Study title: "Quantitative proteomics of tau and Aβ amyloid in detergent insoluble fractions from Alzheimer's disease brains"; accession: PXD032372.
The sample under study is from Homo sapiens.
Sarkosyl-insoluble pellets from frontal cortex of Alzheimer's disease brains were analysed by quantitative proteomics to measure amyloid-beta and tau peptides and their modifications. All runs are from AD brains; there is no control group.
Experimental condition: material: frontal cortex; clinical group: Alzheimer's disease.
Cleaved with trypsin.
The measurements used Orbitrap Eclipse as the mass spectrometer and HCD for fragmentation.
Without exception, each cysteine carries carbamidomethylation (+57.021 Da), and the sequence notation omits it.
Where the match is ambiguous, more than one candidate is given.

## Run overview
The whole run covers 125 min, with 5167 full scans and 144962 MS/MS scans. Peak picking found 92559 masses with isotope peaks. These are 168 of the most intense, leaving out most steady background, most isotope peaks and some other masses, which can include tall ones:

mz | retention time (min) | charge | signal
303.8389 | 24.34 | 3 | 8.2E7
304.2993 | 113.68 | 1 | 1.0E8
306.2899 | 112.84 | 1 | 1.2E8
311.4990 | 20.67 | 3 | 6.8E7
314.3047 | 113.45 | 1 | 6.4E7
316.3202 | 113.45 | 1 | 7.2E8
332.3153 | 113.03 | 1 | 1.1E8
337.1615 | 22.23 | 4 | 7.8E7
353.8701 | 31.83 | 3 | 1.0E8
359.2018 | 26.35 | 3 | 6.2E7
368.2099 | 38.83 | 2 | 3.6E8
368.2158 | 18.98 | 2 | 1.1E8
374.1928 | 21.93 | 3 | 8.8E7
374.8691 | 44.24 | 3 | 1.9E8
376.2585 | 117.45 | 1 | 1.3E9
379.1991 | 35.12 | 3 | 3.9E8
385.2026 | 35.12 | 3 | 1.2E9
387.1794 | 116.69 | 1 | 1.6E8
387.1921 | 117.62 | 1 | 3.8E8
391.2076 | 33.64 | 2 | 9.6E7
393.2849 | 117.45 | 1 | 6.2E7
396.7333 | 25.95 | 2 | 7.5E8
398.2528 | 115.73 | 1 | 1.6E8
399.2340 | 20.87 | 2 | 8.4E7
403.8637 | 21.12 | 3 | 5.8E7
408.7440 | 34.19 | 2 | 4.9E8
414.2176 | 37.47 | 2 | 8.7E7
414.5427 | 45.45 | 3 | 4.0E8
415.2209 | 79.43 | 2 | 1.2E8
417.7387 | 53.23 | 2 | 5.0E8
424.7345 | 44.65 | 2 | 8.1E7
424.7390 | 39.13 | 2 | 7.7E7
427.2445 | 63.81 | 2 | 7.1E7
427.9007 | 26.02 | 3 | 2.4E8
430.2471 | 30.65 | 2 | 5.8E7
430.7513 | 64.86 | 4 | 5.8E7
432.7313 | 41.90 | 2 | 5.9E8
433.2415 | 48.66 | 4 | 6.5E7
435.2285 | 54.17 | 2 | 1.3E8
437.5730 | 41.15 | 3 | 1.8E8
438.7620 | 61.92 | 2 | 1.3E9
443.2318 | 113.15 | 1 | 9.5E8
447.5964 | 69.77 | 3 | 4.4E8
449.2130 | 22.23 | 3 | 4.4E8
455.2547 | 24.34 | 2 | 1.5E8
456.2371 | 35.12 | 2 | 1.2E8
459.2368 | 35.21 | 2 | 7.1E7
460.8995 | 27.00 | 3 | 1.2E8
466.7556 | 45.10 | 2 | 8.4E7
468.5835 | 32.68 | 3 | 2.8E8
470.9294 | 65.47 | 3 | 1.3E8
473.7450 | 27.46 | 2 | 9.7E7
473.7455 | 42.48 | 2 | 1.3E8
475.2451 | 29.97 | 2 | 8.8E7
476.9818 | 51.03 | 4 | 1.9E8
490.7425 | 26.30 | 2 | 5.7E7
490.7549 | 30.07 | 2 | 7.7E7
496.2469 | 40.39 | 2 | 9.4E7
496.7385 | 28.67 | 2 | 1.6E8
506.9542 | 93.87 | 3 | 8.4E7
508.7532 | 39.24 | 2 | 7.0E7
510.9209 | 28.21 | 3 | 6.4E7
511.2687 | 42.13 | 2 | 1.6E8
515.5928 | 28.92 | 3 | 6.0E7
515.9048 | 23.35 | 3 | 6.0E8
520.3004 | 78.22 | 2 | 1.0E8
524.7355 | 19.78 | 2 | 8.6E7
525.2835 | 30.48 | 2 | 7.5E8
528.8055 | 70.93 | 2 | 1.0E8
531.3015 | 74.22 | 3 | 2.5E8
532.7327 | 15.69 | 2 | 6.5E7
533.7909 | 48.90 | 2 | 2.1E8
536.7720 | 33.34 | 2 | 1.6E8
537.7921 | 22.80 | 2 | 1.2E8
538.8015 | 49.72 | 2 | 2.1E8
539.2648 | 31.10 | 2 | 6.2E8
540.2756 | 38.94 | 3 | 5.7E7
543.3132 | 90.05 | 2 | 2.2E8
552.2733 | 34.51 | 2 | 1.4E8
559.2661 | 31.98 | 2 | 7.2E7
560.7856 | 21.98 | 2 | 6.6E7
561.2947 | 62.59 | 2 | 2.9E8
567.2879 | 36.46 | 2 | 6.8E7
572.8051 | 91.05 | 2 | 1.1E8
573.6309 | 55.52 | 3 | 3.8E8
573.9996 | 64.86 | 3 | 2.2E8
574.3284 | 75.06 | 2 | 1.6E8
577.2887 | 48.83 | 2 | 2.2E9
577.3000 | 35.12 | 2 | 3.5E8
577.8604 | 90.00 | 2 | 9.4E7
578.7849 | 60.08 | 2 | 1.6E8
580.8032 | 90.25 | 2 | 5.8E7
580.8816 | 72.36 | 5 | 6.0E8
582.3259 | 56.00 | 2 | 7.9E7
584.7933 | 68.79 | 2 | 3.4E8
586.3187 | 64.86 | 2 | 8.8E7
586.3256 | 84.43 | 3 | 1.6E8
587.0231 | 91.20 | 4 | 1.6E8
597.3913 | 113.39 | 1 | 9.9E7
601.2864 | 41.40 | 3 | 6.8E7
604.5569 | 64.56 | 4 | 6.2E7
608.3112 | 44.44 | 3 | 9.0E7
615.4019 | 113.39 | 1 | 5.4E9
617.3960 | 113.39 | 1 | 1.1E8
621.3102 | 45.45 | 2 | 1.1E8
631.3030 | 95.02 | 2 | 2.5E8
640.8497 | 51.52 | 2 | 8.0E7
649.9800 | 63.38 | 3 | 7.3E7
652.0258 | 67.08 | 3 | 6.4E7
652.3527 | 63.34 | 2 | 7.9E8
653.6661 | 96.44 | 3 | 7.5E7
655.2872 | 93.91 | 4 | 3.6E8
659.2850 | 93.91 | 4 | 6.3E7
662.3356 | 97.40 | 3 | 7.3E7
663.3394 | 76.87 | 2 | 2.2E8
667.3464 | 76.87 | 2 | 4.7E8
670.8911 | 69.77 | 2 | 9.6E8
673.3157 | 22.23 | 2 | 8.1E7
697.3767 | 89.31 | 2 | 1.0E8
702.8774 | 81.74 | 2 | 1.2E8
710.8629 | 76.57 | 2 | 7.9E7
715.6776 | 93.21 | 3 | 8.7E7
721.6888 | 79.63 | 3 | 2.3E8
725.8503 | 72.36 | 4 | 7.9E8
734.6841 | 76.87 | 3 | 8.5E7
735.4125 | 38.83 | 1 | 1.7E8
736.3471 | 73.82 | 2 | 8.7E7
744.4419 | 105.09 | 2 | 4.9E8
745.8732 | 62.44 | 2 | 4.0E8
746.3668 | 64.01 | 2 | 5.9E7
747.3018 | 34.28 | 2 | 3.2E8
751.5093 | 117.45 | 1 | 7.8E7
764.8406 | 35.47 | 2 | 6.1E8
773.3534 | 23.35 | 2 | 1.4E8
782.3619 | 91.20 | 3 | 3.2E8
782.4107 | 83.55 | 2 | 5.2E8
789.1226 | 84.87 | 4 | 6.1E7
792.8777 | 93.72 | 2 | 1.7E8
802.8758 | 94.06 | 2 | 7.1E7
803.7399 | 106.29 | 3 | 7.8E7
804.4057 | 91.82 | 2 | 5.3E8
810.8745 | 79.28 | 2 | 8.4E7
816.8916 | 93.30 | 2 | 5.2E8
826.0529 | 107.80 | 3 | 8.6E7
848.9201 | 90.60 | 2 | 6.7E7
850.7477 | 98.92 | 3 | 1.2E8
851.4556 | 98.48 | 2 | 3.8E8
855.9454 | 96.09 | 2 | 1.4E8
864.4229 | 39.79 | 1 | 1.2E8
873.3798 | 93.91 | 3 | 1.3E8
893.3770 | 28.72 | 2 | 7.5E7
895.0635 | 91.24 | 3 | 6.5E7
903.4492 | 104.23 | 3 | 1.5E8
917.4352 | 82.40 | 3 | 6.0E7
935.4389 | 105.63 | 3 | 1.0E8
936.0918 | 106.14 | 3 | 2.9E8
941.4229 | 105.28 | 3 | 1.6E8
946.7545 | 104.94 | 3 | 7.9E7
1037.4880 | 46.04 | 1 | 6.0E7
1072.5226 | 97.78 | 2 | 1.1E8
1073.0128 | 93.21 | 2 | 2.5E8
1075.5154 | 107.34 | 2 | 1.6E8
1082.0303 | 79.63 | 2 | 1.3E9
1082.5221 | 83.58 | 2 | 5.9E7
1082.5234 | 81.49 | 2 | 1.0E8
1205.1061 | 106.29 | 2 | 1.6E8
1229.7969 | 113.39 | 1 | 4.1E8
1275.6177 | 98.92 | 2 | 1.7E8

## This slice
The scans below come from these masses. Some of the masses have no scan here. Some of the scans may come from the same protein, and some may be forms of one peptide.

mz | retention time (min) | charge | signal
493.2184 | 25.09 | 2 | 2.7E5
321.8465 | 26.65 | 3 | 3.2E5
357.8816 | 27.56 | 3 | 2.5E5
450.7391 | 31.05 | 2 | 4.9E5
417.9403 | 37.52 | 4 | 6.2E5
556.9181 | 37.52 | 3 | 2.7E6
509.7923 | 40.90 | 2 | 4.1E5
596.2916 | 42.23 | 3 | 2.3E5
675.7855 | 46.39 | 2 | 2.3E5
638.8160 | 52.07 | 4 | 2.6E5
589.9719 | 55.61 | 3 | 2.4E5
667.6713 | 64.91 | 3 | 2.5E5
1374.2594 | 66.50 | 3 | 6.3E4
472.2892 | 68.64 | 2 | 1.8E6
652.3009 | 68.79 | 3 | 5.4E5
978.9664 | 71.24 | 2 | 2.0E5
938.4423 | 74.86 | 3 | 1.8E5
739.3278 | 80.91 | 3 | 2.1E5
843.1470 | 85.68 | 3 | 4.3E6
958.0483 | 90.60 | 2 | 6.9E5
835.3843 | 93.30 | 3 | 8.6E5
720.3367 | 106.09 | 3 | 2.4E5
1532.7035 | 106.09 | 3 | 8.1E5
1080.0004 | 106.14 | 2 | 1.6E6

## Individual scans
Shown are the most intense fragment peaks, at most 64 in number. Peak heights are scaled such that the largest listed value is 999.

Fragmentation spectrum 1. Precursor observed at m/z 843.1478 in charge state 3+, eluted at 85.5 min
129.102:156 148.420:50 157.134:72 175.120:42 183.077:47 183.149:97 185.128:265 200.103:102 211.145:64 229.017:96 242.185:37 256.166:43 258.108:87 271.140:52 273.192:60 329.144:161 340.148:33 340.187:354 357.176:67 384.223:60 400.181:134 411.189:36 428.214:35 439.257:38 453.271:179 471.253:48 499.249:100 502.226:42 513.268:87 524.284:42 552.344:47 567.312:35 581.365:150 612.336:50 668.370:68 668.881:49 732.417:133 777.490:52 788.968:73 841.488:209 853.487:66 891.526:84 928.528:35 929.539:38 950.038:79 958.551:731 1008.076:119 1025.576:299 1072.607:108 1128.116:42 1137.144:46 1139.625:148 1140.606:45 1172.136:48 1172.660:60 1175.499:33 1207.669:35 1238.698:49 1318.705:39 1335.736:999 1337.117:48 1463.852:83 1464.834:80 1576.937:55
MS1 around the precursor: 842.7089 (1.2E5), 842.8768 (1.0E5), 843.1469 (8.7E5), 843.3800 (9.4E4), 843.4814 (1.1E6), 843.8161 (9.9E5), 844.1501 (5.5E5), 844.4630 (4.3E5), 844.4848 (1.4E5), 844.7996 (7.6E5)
Peak assignments:
y1+	175.120
y7+	841.488
y8+	928.528
y9+	1025.576
y10+	1139.625
y11+	1238.698
y12+	1335.736
y12++	668.370
y13+	1463.852
y13++	732.417
y14+	1576.937
y14++	788.968
y15++	853.487
y17++	958.551
y18++	1008.076
y19++	1072.607
y21++	1172.136
y22++	1207.669
b2+	185.128
b3+	256.166
b4+	384.223
b5+	513.268
b6+	612.336
y12-NH3+	1318.705
y17-NH3++	950.038
y20-NH3++	1128.116
a2+	157.134
PI-CO internal	183.149
AQ internal	200.103
PI internal	211.145
IK internal	242.185
QE internal	258.108
AAQ internal	271.140
AQE internal	329.144
PIE internal	340.187
QEV internal	357.176
AAQE internal	400.181
AQEV internal	428.214
EVPI internal	439.257
PIEI internal	453.271
PIEIK internal	581.365
y8+ iso1	929.539
Suggested sequence: IAAQEVPIEIKPVNPSPLSQLQR (99%)

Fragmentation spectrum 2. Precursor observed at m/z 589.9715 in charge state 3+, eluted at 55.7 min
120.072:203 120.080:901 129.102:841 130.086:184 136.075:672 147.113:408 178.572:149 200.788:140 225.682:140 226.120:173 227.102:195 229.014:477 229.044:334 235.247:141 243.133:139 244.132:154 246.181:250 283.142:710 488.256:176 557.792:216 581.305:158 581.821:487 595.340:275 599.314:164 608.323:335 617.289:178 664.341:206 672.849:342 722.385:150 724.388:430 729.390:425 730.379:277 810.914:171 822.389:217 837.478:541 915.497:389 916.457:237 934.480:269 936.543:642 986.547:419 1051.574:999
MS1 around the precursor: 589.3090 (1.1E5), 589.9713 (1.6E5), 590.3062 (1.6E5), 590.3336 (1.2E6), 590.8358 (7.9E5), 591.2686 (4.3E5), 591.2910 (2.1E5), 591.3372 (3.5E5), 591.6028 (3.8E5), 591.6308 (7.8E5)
Peak assignments:
y4+	488.256
y5+	617.289
y6+	730.379
y8+	915.497
y9+	986.547
y10++	557.792
y11++	608.323
y12++	672.849
y13++	729.390
y14++	810.914
y11-H2O++	599.314
y12-NH3++	664.341
a2+	283.142
LE internal	243.133
imm F	120.080
imm Y	136.075
Suggested sequence: FYLETQAGKLEAQNR (99%)

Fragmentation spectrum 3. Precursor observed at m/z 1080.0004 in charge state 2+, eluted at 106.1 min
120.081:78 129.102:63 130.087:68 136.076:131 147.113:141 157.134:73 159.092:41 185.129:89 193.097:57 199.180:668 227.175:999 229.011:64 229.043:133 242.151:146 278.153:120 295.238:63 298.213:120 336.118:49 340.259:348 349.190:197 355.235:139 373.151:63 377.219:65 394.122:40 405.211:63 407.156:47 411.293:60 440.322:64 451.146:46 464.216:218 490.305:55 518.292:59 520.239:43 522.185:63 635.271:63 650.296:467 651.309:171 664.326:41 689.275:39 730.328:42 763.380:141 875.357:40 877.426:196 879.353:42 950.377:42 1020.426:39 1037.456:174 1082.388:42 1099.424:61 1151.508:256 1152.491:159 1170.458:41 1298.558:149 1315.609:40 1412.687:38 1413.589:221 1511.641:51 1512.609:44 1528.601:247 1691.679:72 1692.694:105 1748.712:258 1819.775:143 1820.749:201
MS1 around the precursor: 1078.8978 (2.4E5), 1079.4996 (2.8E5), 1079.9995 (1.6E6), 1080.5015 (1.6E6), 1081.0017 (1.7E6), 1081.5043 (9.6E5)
Peak assignments:
y1+	147.113
y2+	278.153
y3+	349.190
y4+	464.216
y5+	650.296
y6+	763.380
y7+	877.426
y8+	1037.456
y9+	1151.508
y10+	1298.558
y11+	1413.589
y12+	1528.601
y13+	1691.679
y14+	1748.712
b2+	227.175
b3+	340.259
b4+	411.293
y1-H2O+	129.102
y1-NH3+	130.087
y8-NH3+	1020.426
a2+	199.180
LA-CO internal	157.134
LA internal	185.129
LAG internal	242.151
LLA internal	298.213
GYD internal	336.118
LLAG internal	355.235
WDA internal	373.151
YDD internal	394.122
LAGY internal	405.211
AGYD internal	407.156
GYDD internal	451.146
imm F	120.081
imm Y	136.076
imm W	159.092
y13+ iso1	1692.694
Suggested sequence: LLLAGYDDFNCNIWDAMK (99%)

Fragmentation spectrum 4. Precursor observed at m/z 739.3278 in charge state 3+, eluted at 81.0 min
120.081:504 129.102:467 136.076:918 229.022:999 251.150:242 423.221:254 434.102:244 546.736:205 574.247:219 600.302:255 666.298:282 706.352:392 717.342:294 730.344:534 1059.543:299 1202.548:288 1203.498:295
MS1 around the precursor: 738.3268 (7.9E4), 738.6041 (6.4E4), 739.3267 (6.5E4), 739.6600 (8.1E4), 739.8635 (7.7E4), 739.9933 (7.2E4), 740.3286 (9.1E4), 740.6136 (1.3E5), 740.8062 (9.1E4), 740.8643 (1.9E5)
Peak assignments: none
Suggested sequence: no reliable match

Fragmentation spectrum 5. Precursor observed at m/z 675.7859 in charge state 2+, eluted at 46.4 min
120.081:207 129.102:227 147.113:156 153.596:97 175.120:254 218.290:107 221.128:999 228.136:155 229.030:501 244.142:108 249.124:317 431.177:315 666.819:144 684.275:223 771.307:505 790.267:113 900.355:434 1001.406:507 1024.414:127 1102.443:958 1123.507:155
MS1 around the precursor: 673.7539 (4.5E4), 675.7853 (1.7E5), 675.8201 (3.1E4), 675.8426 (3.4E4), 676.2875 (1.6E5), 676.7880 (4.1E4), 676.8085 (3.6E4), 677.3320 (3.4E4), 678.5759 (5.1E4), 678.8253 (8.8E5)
Peak assignments:
y1+	175.120
y5+	684.275
y6+	771.307
y7+	900.355
y8+	1001.406
y9+	1102.443
b2+	249.124
a2+	221.128
imm F	120.081
Suggested sequence: TFTTESCFSDR (99%)

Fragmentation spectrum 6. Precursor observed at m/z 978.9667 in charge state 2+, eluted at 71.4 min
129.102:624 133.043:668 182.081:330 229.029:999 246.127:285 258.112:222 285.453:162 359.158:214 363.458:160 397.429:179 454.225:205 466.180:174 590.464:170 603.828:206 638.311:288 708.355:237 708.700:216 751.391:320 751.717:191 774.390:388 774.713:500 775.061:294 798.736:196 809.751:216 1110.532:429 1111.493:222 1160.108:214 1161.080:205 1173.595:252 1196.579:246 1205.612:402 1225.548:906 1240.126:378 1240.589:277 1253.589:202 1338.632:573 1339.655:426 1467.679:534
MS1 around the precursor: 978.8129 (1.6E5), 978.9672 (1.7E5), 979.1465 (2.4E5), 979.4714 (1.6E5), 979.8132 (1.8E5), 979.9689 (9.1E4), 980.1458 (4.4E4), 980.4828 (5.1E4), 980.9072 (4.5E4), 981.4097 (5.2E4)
Peak assignments:
y6+	638.311
y7+	751.391
y10+	1110.532
y11+	1225.548
y12+	1338.632
y13+	1467.679
b3-H2O+	258.112
b4-H2O+	359.158
Suggested sequence: TSSTLEIDTEELTSTSSR (90%)

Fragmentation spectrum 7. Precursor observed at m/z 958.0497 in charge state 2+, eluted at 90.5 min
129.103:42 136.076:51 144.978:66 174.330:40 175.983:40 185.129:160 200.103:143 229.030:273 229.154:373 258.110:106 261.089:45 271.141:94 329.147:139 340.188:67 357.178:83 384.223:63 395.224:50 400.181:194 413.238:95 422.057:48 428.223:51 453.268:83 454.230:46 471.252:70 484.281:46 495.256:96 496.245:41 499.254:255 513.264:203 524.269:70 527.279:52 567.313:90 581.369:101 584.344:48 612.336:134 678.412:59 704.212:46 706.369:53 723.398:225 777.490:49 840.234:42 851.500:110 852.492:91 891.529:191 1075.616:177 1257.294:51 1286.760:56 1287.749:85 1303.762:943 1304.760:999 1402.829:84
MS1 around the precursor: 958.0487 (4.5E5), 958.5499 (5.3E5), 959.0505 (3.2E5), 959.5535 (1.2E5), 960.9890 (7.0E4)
Relative to scan 1, this peptide measures about 612.34 Da lighter. The peaks in common include scan 1's b2+, b4+, b5+ and b6+. Shifted by that mass: scan 1's y7+ to 229.154 (y2+ here), y9+ to 413.238 (y4+ here), y10+ to 527.279 (y5+ here), y12+ to 723.398 (y7+ here), y13+ to 851.500 (y8+ here).
Peak assignments:
y2+	229.154
y4+	413.238
y5+	527.279
y7+	723.398
y8+	851.500
y12+	1303.762
y13+	1402.829
b2+	185.129
b4+	384.223
b5+	513.264
b6+	612.336
y4-H2O+	395.224
y7-NH3+	706.369
y10-H2O+	1075.616
b5-H2O+	495.256
b5-NH3+	496.245
AQ internal	200.103
QE internal	258.110
AAQ internal	271.141
AQE internal	329.147
PIE internal	340.188
QEV internal	357.178
AAQE internal	400.181
PIEI internal	453.268
QEVP internal	454.230
PIEIKP internal	678.412
y12+ iso1	1304.760
Suggested sequence: IAAQEVPIEIKPVNPSPL (99%)

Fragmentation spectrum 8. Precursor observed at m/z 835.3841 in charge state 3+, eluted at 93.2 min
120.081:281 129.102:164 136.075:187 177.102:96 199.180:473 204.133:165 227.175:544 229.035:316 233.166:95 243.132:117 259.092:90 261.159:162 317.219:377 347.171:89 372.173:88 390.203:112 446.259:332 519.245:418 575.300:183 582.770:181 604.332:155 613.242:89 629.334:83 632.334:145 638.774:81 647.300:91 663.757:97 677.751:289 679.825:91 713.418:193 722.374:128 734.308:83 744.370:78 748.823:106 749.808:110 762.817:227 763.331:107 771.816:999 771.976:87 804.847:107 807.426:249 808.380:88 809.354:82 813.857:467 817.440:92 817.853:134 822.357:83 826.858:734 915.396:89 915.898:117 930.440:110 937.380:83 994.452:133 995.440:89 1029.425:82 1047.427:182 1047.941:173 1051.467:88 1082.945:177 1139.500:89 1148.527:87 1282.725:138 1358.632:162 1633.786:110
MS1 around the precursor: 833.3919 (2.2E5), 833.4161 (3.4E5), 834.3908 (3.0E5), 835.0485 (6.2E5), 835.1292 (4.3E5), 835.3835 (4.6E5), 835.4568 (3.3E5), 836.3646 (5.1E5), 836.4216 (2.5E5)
Peak assignments:
y3+	347.171
y8+	994.452
y12++	748.823
y13++	822.357
y15++	937.380
y17++	1047.427
y18++	1082.945
y19++	1139.500
b2+	227.175
y7-CH4SO+	744.370
a2+	199.180
imm F	120.081
imm Y	136.075
Suggested sequence: LLLAGYDDFN[+0.9840]CNIWDAM[+15.9949]KGDR (45%) / LLLAGYDDFNCN[+0.9840]IWDAM[+15.9949]KGDR (35%) / anything else (20%)
The fragments leave the site open.

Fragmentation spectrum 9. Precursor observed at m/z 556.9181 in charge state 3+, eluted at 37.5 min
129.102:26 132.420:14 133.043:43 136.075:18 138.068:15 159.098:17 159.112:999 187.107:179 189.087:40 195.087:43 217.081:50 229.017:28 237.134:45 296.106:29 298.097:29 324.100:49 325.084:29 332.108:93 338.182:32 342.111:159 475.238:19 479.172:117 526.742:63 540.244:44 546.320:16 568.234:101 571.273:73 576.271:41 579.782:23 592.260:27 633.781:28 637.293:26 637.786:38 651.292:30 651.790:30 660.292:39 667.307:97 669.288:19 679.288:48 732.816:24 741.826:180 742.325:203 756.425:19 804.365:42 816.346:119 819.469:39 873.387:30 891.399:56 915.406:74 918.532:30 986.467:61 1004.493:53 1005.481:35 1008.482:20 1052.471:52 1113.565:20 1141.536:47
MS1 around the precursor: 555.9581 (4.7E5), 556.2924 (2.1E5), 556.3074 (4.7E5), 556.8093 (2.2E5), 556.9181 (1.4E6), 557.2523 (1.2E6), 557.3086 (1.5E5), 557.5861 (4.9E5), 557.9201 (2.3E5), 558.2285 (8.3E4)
Peak assignments:
y2+	342.111
y3+	479.172
y4+	592.260
y5+	679.288
y6+	816.346
y7+	915.406
y8+	1052.471
y8++	526.742
y9++	576.271
y10++	633.781
y12++	741.826
b2+	187.107
y2-H2O+	324.100
y12-H2O++	732.816
a2+	159.112
SE-CO internal	189.087
SE internal	217.081
VH internal	237.134
HC internal	298.097
SED internal	332.108
HSL internal	338.182
HSLH internal	475.238
imm C(cam)	133.043
imm Y	136.075
y12++ iso1	742.325
Suggested sequence: SVSEDVHVHSLHCY (99%)

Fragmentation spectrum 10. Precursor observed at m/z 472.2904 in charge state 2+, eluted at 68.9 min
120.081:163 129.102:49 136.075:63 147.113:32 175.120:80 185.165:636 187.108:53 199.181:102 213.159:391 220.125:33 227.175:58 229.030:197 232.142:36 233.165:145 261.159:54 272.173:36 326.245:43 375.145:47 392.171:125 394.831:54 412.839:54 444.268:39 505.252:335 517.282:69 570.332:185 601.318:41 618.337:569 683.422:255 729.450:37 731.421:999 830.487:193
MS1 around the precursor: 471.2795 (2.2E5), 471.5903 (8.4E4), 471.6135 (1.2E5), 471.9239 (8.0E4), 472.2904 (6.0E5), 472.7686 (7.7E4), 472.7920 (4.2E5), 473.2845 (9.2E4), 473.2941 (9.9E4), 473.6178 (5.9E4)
Peak assignments:
y1+	175.120
y2+	232.142
y3+	392.171
y4+	505.252
y5+	618.337
y6+	731.421
y7+	830.487
b2+	213.159
b3+	326.245
y3-NH3+	375.145
y5-NH3+	601.318
a2+	185.165
IL-CO internal	199.181
IL internal	227.175
Suggested sequence: IVILLCGR (99%)

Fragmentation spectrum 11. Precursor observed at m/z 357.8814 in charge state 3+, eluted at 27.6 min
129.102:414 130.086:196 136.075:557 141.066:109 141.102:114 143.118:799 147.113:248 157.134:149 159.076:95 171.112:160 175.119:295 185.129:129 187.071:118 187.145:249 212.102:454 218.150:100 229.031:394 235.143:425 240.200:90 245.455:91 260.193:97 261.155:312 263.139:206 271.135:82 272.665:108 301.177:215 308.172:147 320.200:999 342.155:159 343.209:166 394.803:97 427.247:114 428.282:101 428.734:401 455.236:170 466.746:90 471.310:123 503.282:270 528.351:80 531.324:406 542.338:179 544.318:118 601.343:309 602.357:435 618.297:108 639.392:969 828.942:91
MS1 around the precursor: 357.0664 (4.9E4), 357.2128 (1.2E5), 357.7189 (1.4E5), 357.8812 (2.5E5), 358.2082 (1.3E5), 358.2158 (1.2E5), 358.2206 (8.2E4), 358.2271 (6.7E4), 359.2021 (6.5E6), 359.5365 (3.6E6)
Peak assignments:
y1+	175.119
y3+	343.209
y4+	471.310
y5+	542.338
y6+	639.392
y6++	320.200
b2+	171.112
a2+	143.118
imm Y	136.075
Suggested sequence: AVYVPAKPAR (99%)

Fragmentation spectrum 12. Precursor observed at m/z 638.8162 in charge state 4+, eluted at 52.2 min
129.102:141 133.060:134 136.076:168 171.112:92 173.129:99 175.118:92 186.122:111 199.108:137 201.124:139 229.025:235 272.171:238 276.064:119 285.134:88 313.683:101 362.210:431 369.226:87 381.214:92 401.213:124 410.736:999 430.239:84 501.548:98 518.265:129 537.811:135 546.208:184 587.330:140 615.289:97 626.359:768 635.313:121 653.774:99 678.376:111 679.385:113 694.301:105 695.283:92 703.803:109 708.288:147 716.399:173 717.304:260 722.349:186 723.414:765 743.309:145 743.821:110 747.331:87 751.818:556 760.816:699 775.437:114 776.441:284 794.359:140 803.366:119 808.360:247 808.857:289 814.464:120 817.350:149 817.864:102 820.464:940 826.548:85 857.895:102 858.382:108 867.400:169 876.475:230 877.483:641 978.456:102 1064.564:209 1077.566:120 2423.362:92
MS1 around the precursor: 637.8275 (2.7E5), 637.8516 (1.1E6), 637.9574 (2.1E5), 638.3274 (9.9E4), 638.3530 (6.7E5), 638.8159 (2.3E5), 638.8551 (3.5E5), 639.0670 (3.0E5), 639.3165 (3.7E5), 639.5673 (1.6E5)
Peak assignments:
y1+	175.118
y3+	401.213
y5+	626.359
y5++	313.683
y6+	723.414
y6++	362.210
y7+	820.464
y7++	410.736
b2+	276.064
b8++	546.208
b11++	717.304
b12++	760.816
b13++	817.350
b11-H2O++	708.288
b12-H2O++	751.818
b13-H2O++	808.360
b14-H2O++	857.895
b14-NH3++	858.382
SI-CO internal	173.129
SI internal	201.124
imm Y	136.076
b13-H2O++ iso1	808.857
Suggested sequence: DCYKEEEHLTQSIVPPPKPER (99%)

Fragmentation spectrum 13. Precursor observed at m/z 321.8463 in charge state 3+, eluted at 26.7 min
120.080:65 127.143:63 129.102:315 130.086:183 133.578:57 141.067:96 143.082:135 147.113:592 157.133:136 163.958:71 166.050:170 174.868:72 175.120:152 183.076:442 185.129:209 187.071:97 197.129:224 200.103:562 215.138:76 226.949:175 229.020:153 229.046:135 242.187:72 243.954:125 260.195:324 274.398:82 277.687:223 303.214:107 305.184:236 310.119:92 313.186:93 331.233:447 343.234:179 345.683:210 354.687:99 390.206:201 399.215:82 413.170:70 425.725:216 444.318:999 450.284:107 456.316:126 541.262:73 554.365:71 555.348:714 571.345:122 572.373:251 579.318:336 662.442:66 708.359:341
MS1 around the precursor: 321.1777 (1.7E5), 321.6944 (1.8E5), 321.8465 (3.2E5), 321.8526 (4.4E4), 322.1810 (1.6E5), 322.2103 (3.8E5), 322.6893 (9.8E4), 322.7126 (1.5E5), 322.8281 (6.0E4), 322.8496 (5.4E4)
Peak assignments:
y1+	175.120
y2+	303.214
y3+	450.284
y4+	579.318
y5++	354.687
y6++	390.206
y7++	425.725
b2+	185.129
y5-H2O++	345.683
a2+	157.133
imm F	120.080
Suggested sequence: LAAEEFKR (99%)

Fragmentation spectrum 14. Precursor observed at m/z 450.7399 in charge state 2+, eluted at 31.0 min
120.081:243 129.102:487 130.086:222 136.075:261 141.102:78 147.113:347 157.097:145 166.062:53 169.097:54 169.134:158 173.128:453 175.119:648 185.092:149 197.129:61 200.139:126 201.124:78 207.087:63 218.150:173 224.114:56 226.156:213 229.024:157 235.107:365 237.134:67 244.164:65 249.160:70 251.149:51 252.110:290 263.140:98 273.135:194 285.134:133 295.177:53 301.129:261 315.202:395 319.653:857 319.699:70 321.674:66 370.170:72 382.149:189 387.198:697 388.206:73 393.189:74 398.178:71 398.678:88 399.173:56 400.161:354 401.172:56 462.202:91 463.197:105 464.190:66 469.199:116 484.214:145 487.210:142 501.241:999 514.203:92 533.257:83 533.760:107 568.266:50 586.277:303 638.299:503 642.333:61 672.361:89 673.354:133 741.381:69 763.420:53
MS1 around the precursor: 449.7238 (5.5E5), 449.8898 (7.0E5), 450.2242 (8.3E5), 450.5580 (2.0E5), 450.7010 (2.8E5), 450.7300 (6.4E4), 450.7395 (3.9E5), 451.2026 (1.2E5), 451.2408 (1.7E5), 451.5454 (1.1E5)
Peak assignments:
y1+	147.113
y2+	218.150
y3+	315.202
y6+	763.420
b2+	301.129
b3+	487.210
b4+	586.277
y1-H2O+	129.102
y1-NH3+	130.086
y2-H2O+	200.139
y2-NH3+	201.124
b3-H2O+	469.199
b4-H2O+	568.266
a2+	273.135
imm Y	136.075
Suggested sequence: HYWVPAK (99%)

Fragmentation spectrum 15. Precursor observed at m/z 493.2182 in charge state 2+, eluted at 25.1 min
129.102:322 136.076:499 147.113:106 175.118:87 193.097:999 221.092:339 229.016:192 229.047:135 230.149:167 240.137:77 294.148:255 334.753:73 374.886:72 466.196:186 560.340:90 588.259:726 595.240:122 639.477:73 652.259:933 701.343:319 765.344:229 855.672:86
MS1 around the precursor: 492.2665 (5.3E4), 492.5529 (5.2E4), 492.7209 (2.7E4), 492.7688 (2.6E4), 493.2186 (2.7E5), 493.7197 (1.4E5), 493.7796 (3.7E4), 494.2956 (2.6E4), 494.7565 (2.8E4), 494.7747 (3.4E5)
Peak assignments:
y1+	147.113
y2+	294.148
y4+	466.196
y5+	595.240
y6+	652.259
y7+	765.344
b2+	221.092
y1-H2O+	129.102
y2-CH4SO+	230.149
y6-CH4SO+	588.259
y7-CH4SO+	701.343
a2+	193.097
imm Y	136.076
Suggested sequence: GYIGEGDM[+15.9949]K (99%)

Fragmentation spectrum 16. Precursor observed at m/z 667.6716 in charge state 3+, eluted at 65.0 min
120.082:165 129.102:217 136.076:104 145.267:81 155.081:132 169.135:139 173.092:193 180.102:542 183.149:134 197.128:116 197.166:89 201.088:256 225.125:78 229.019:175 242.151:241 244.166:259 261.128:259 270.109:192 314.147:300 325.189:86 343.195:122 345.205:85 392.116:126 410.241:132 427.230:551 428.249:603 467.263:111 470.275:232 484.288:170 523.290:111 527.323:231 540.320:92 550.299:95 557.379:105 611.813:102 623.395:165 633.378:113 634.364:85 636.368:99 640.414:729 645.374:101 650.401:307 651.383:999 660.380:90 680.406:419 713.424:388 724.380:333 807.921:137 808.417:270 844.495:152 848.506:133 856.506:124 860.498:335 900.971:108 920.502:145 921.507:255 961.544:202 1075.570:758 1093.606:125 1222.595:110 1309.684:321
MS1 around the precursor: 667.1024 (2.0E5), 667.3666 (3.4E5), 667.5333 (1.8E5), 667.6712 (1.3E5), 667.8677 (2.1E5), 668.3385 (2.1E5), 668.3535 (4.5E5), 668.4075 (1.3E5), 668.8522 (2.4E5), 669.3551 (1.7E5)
Peak assignments:
y4+	470.275
y8+	848.506
y12+	1309.684
y15++	807.921
y17++	900.971
b2+	201.088
b3-H2O+	270.109
a2+	173.092
imm F	120.082
Suggested sequence: AESVPAHPCGFPAPLPPTR (90%)
Looks chimeric with: IM[+15.9949]NTFSVVPSPK, 2+, precursor 668.35. Ions: y2+ 244.166, b2+ 261.128, y5+ 527.323, y7+ 713.424, y8+ 860.498, y9+ 961.544

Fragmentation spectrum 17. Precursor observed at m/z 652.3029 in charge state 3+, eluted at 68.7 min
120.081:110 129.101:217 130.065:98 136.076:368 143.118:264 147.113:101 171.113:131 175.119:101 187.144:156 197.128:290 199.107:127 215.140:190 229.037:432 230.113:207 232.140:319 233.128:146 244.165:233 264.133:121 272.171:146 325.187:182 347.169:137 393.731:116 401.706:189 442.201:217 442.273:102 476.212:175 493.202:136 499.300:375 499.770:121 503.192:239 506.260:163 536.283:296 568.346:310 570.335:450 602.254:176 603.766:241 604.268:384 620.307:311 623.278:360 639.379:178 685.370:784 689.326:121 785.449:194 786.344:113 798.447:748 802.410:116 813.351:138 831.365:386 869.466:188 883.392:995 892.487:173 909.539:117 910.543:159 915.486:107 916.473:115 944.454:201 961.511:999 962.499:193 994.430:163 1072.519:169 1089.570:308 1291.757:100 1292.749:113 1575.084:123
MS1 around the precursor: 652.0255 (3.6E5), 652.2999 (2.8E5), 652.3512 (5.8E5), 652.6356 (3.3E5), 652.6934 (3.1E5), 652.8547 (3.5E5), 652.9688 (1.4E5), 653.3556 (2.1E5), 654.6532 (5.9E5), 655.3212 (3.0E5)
Peak assignments:
y1+	175.119
y2+	232.140
y3+	347.169
y4+	476.212
y5+	623.278
y6+	786.344
y7+	883.392
y7++	442.201
b4+	503.192
b5+	602.254
b7+	831.365
b8+	944.454
b9+	1072.519
y8-NH3+	994.430
b7-H2O+	813.351
imm F	120.081
imm Y	136.076
Suggested sequence: SDYHVTQLQPYFEN[+0.9840]GR (98%)

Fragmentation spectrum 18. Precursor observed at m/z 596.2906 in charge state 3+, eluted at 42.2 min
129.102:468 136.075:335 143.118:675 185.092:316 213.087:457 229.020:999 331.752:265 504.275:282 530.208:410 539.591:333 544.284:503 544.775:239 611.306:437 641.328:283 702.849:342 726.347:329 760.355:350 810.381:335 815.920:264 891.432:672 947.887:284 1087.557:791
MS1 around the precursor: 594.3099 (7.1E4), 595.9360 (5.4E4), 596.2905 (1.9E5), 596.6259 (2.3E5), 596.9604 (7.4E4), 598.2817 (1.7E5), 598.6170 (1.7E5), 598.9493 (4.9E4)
Peak assignments:
y5+	504.275
y6+	641.328
y8+	891.432
y10+	1087.557
y10++	544.284
y13++	702.849
y14++	760.355
y15+++	539.591
y1-H2O+	129.102
a2+	143.118
PD-CO internal	185.092
PD internal	213.087
PDTSE internal	530.208
imm Y	136.075
Suggested sequence: GIPDTSEPVSYHNSGVK (90%)

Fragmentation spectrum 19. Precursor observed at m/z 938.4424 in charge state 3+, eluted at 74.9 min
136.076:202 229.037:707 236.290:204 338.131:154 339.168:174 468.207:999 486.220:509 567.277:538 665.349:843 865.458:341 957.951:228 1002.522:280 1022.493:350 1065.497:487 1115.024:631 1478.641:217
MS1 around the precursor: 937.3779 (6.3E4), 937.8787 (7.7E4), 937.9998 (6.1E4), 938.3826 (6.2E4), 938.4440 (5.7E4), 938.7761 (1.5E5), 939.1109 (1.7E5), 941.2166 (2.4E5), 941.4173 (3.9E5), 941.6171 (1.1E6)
Peak assignments:
y5+	665.349
y7+	865.458
y8+	1002.522
y15++	957.951
y17++	1065.497
y18++	1115.024
b5+	486.220
b5-H2O+	468.207
b6-H2O+	567.277
imm Y	136.076
Suggested sequence: [-17.0265]-QSSVTVVSQYDNLEDYHSLPQHQR (90%)

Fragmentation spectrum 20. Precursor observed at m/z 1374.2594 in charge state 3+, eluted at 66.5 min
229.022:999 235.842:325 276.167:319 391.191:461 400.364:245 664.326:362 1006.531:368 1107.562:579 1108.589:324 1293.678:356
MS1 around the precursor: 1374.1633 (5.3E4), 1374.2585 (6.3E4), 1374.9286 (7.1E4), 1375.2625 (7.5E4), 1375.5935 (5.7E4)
Peak assignments:
y2+	276.167
y3+	391.191
y6+	664.326
y9+	1006.531
y10+	1107.562
y12+	1293.678
Suggested sequence: TESVSEASTRPEGESDLECADSSCNESVTTQLSSVDTR (60%) / anything else (40%)

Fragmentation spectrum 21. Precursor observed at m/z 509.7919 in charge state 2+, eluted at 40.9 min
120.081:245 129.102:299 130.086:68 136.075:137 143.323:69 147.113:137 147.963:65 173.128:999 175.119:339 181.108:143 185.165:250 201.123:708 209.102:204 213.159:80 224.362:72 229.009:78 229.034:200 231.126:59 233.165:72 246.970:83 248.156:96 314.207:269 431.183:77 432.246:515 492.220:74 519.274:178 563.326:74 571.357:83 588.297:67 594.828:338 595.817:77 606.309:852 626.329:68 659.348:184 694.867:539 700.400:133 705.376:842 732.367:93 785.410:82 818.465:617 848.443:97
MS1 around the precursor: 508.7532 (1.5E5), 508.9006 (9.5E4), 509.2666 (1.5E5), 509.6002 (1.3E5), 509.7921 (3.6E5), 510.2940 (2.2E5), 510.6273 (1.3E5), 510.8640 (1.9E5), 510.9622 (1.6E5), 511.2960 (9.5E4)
Peak assignments:
y1+	147.113
y4+	432.246
y5+	519.274
y6+	606.309
y7+	705.376
y8+	818.465
b2+	201.123
b3+	314.207
y1-H2O+	129.102
y1-NH3+	130.086
y6-H2O+	588.297
a2+	173.128
LV-CO internal	185.165
LV internal	213.159
Suggested sequence: SLLVSSPSTK (99%)

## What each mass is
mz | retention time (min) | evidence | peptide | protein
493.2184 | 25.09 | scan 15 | GYIGEGDM[+15.9949]K | ACOT8
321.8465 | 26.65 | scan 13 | LAAEEFKR | CIT
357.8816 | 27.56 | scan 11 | AVYVPAKPAR | SHANK2
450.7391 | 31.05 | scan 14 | HYWVPAK | ACOT8
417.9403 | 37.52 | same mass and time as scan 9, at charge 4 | SVSEDVHVHSLHCY | ACOT8
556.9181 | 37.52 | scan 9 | SVSEDVHVHSLHCY | ACOT8
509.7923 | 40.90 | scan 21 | SLLVSSPSTK | ARHGAP32
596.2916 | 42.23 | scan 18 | GIPDTSEPVSYHNSGVK | ARHGAP32
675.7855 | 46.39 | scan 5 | TFTTESCFSDR | CDC42BPB
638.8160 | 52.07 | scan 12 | DCYKEEEHLTQSIVPPPKPER | ARHGAP32
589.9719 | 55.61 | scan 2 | FYLETQAGKLEAQNR | CIT
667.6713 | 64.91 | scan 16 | AESVPAHPCGFPAPLPPTR | ARHGAP32
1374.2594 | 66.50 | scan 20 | TESVSEASTRPEGESDLECADSSCNESVTTQLSSVDTR (uncertain) | HECW2, if the peptide is right
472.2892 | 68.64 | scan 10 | IVILLCGR | CDC42BPB
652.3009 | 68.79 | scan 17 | SDYHVTQLQPYFEN[+0.9840]GR | ARHGAP32
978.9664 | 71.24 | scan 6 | TSSTLEIDTEELTSTSSR | HECW2
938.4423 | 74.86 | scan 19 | [-17.0265]-QSSVTVVSQYDNLEDYHSLPQHQR | ARHGAP32
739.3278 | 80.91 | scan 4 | unknown | -
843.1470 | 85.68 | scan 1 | IAAQEVPIEIKPVNPSPLSQLQR | ACOT8
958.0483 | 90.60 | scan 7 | IAAQEVPIEIKPVNPSPL | ACOT8
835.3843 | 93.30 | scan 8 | LLLAGYDDFN[+0.9840]CNIWDAM[+15.9949]KGDR (only a guess) | GNB2, if the peptide is right
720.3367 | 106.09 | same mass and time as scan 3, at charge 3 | LLLAGYDDFNCNIWDAMK | GNB2
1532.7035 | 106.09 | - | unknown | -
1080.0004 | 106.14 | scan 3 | LLLAGYDDFNCNIWDAMK | GNB2

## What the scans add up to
- Scans 1, 7, 9, 14 and 15: 5 peptides of Acyl-coenzyme A thioesterase 8 (ACOT8, O14734). These scans cover residues 46-52, 70-83, 178-200 and 213-221 of its 319 residues.
- Scans 2 and 13: 2 peptides of Citron Rho-interacting kinase (CIT, O14578). These scans cover residues 594-601 and 817-831 of its 2027 residues.
- Scans 5 and 10: 2 peptides of Serine/threonine-protein kinase MRCK beta (CDC42BPB, Q9Y5S2). These scans cover residues 402-412 and 1292-1299 of its 1711 residues.
- Scans 12, 16, 17, 18, 19 and 21: 6 peptides of Rho GTPase-activating protein 32 (ARHGAP32, A7KAX9). These scans cover residues 587-596, 1399-1417, 1630-1645, 1910-1926, 1965-1985 and 2014-2037 of its 2087 residues.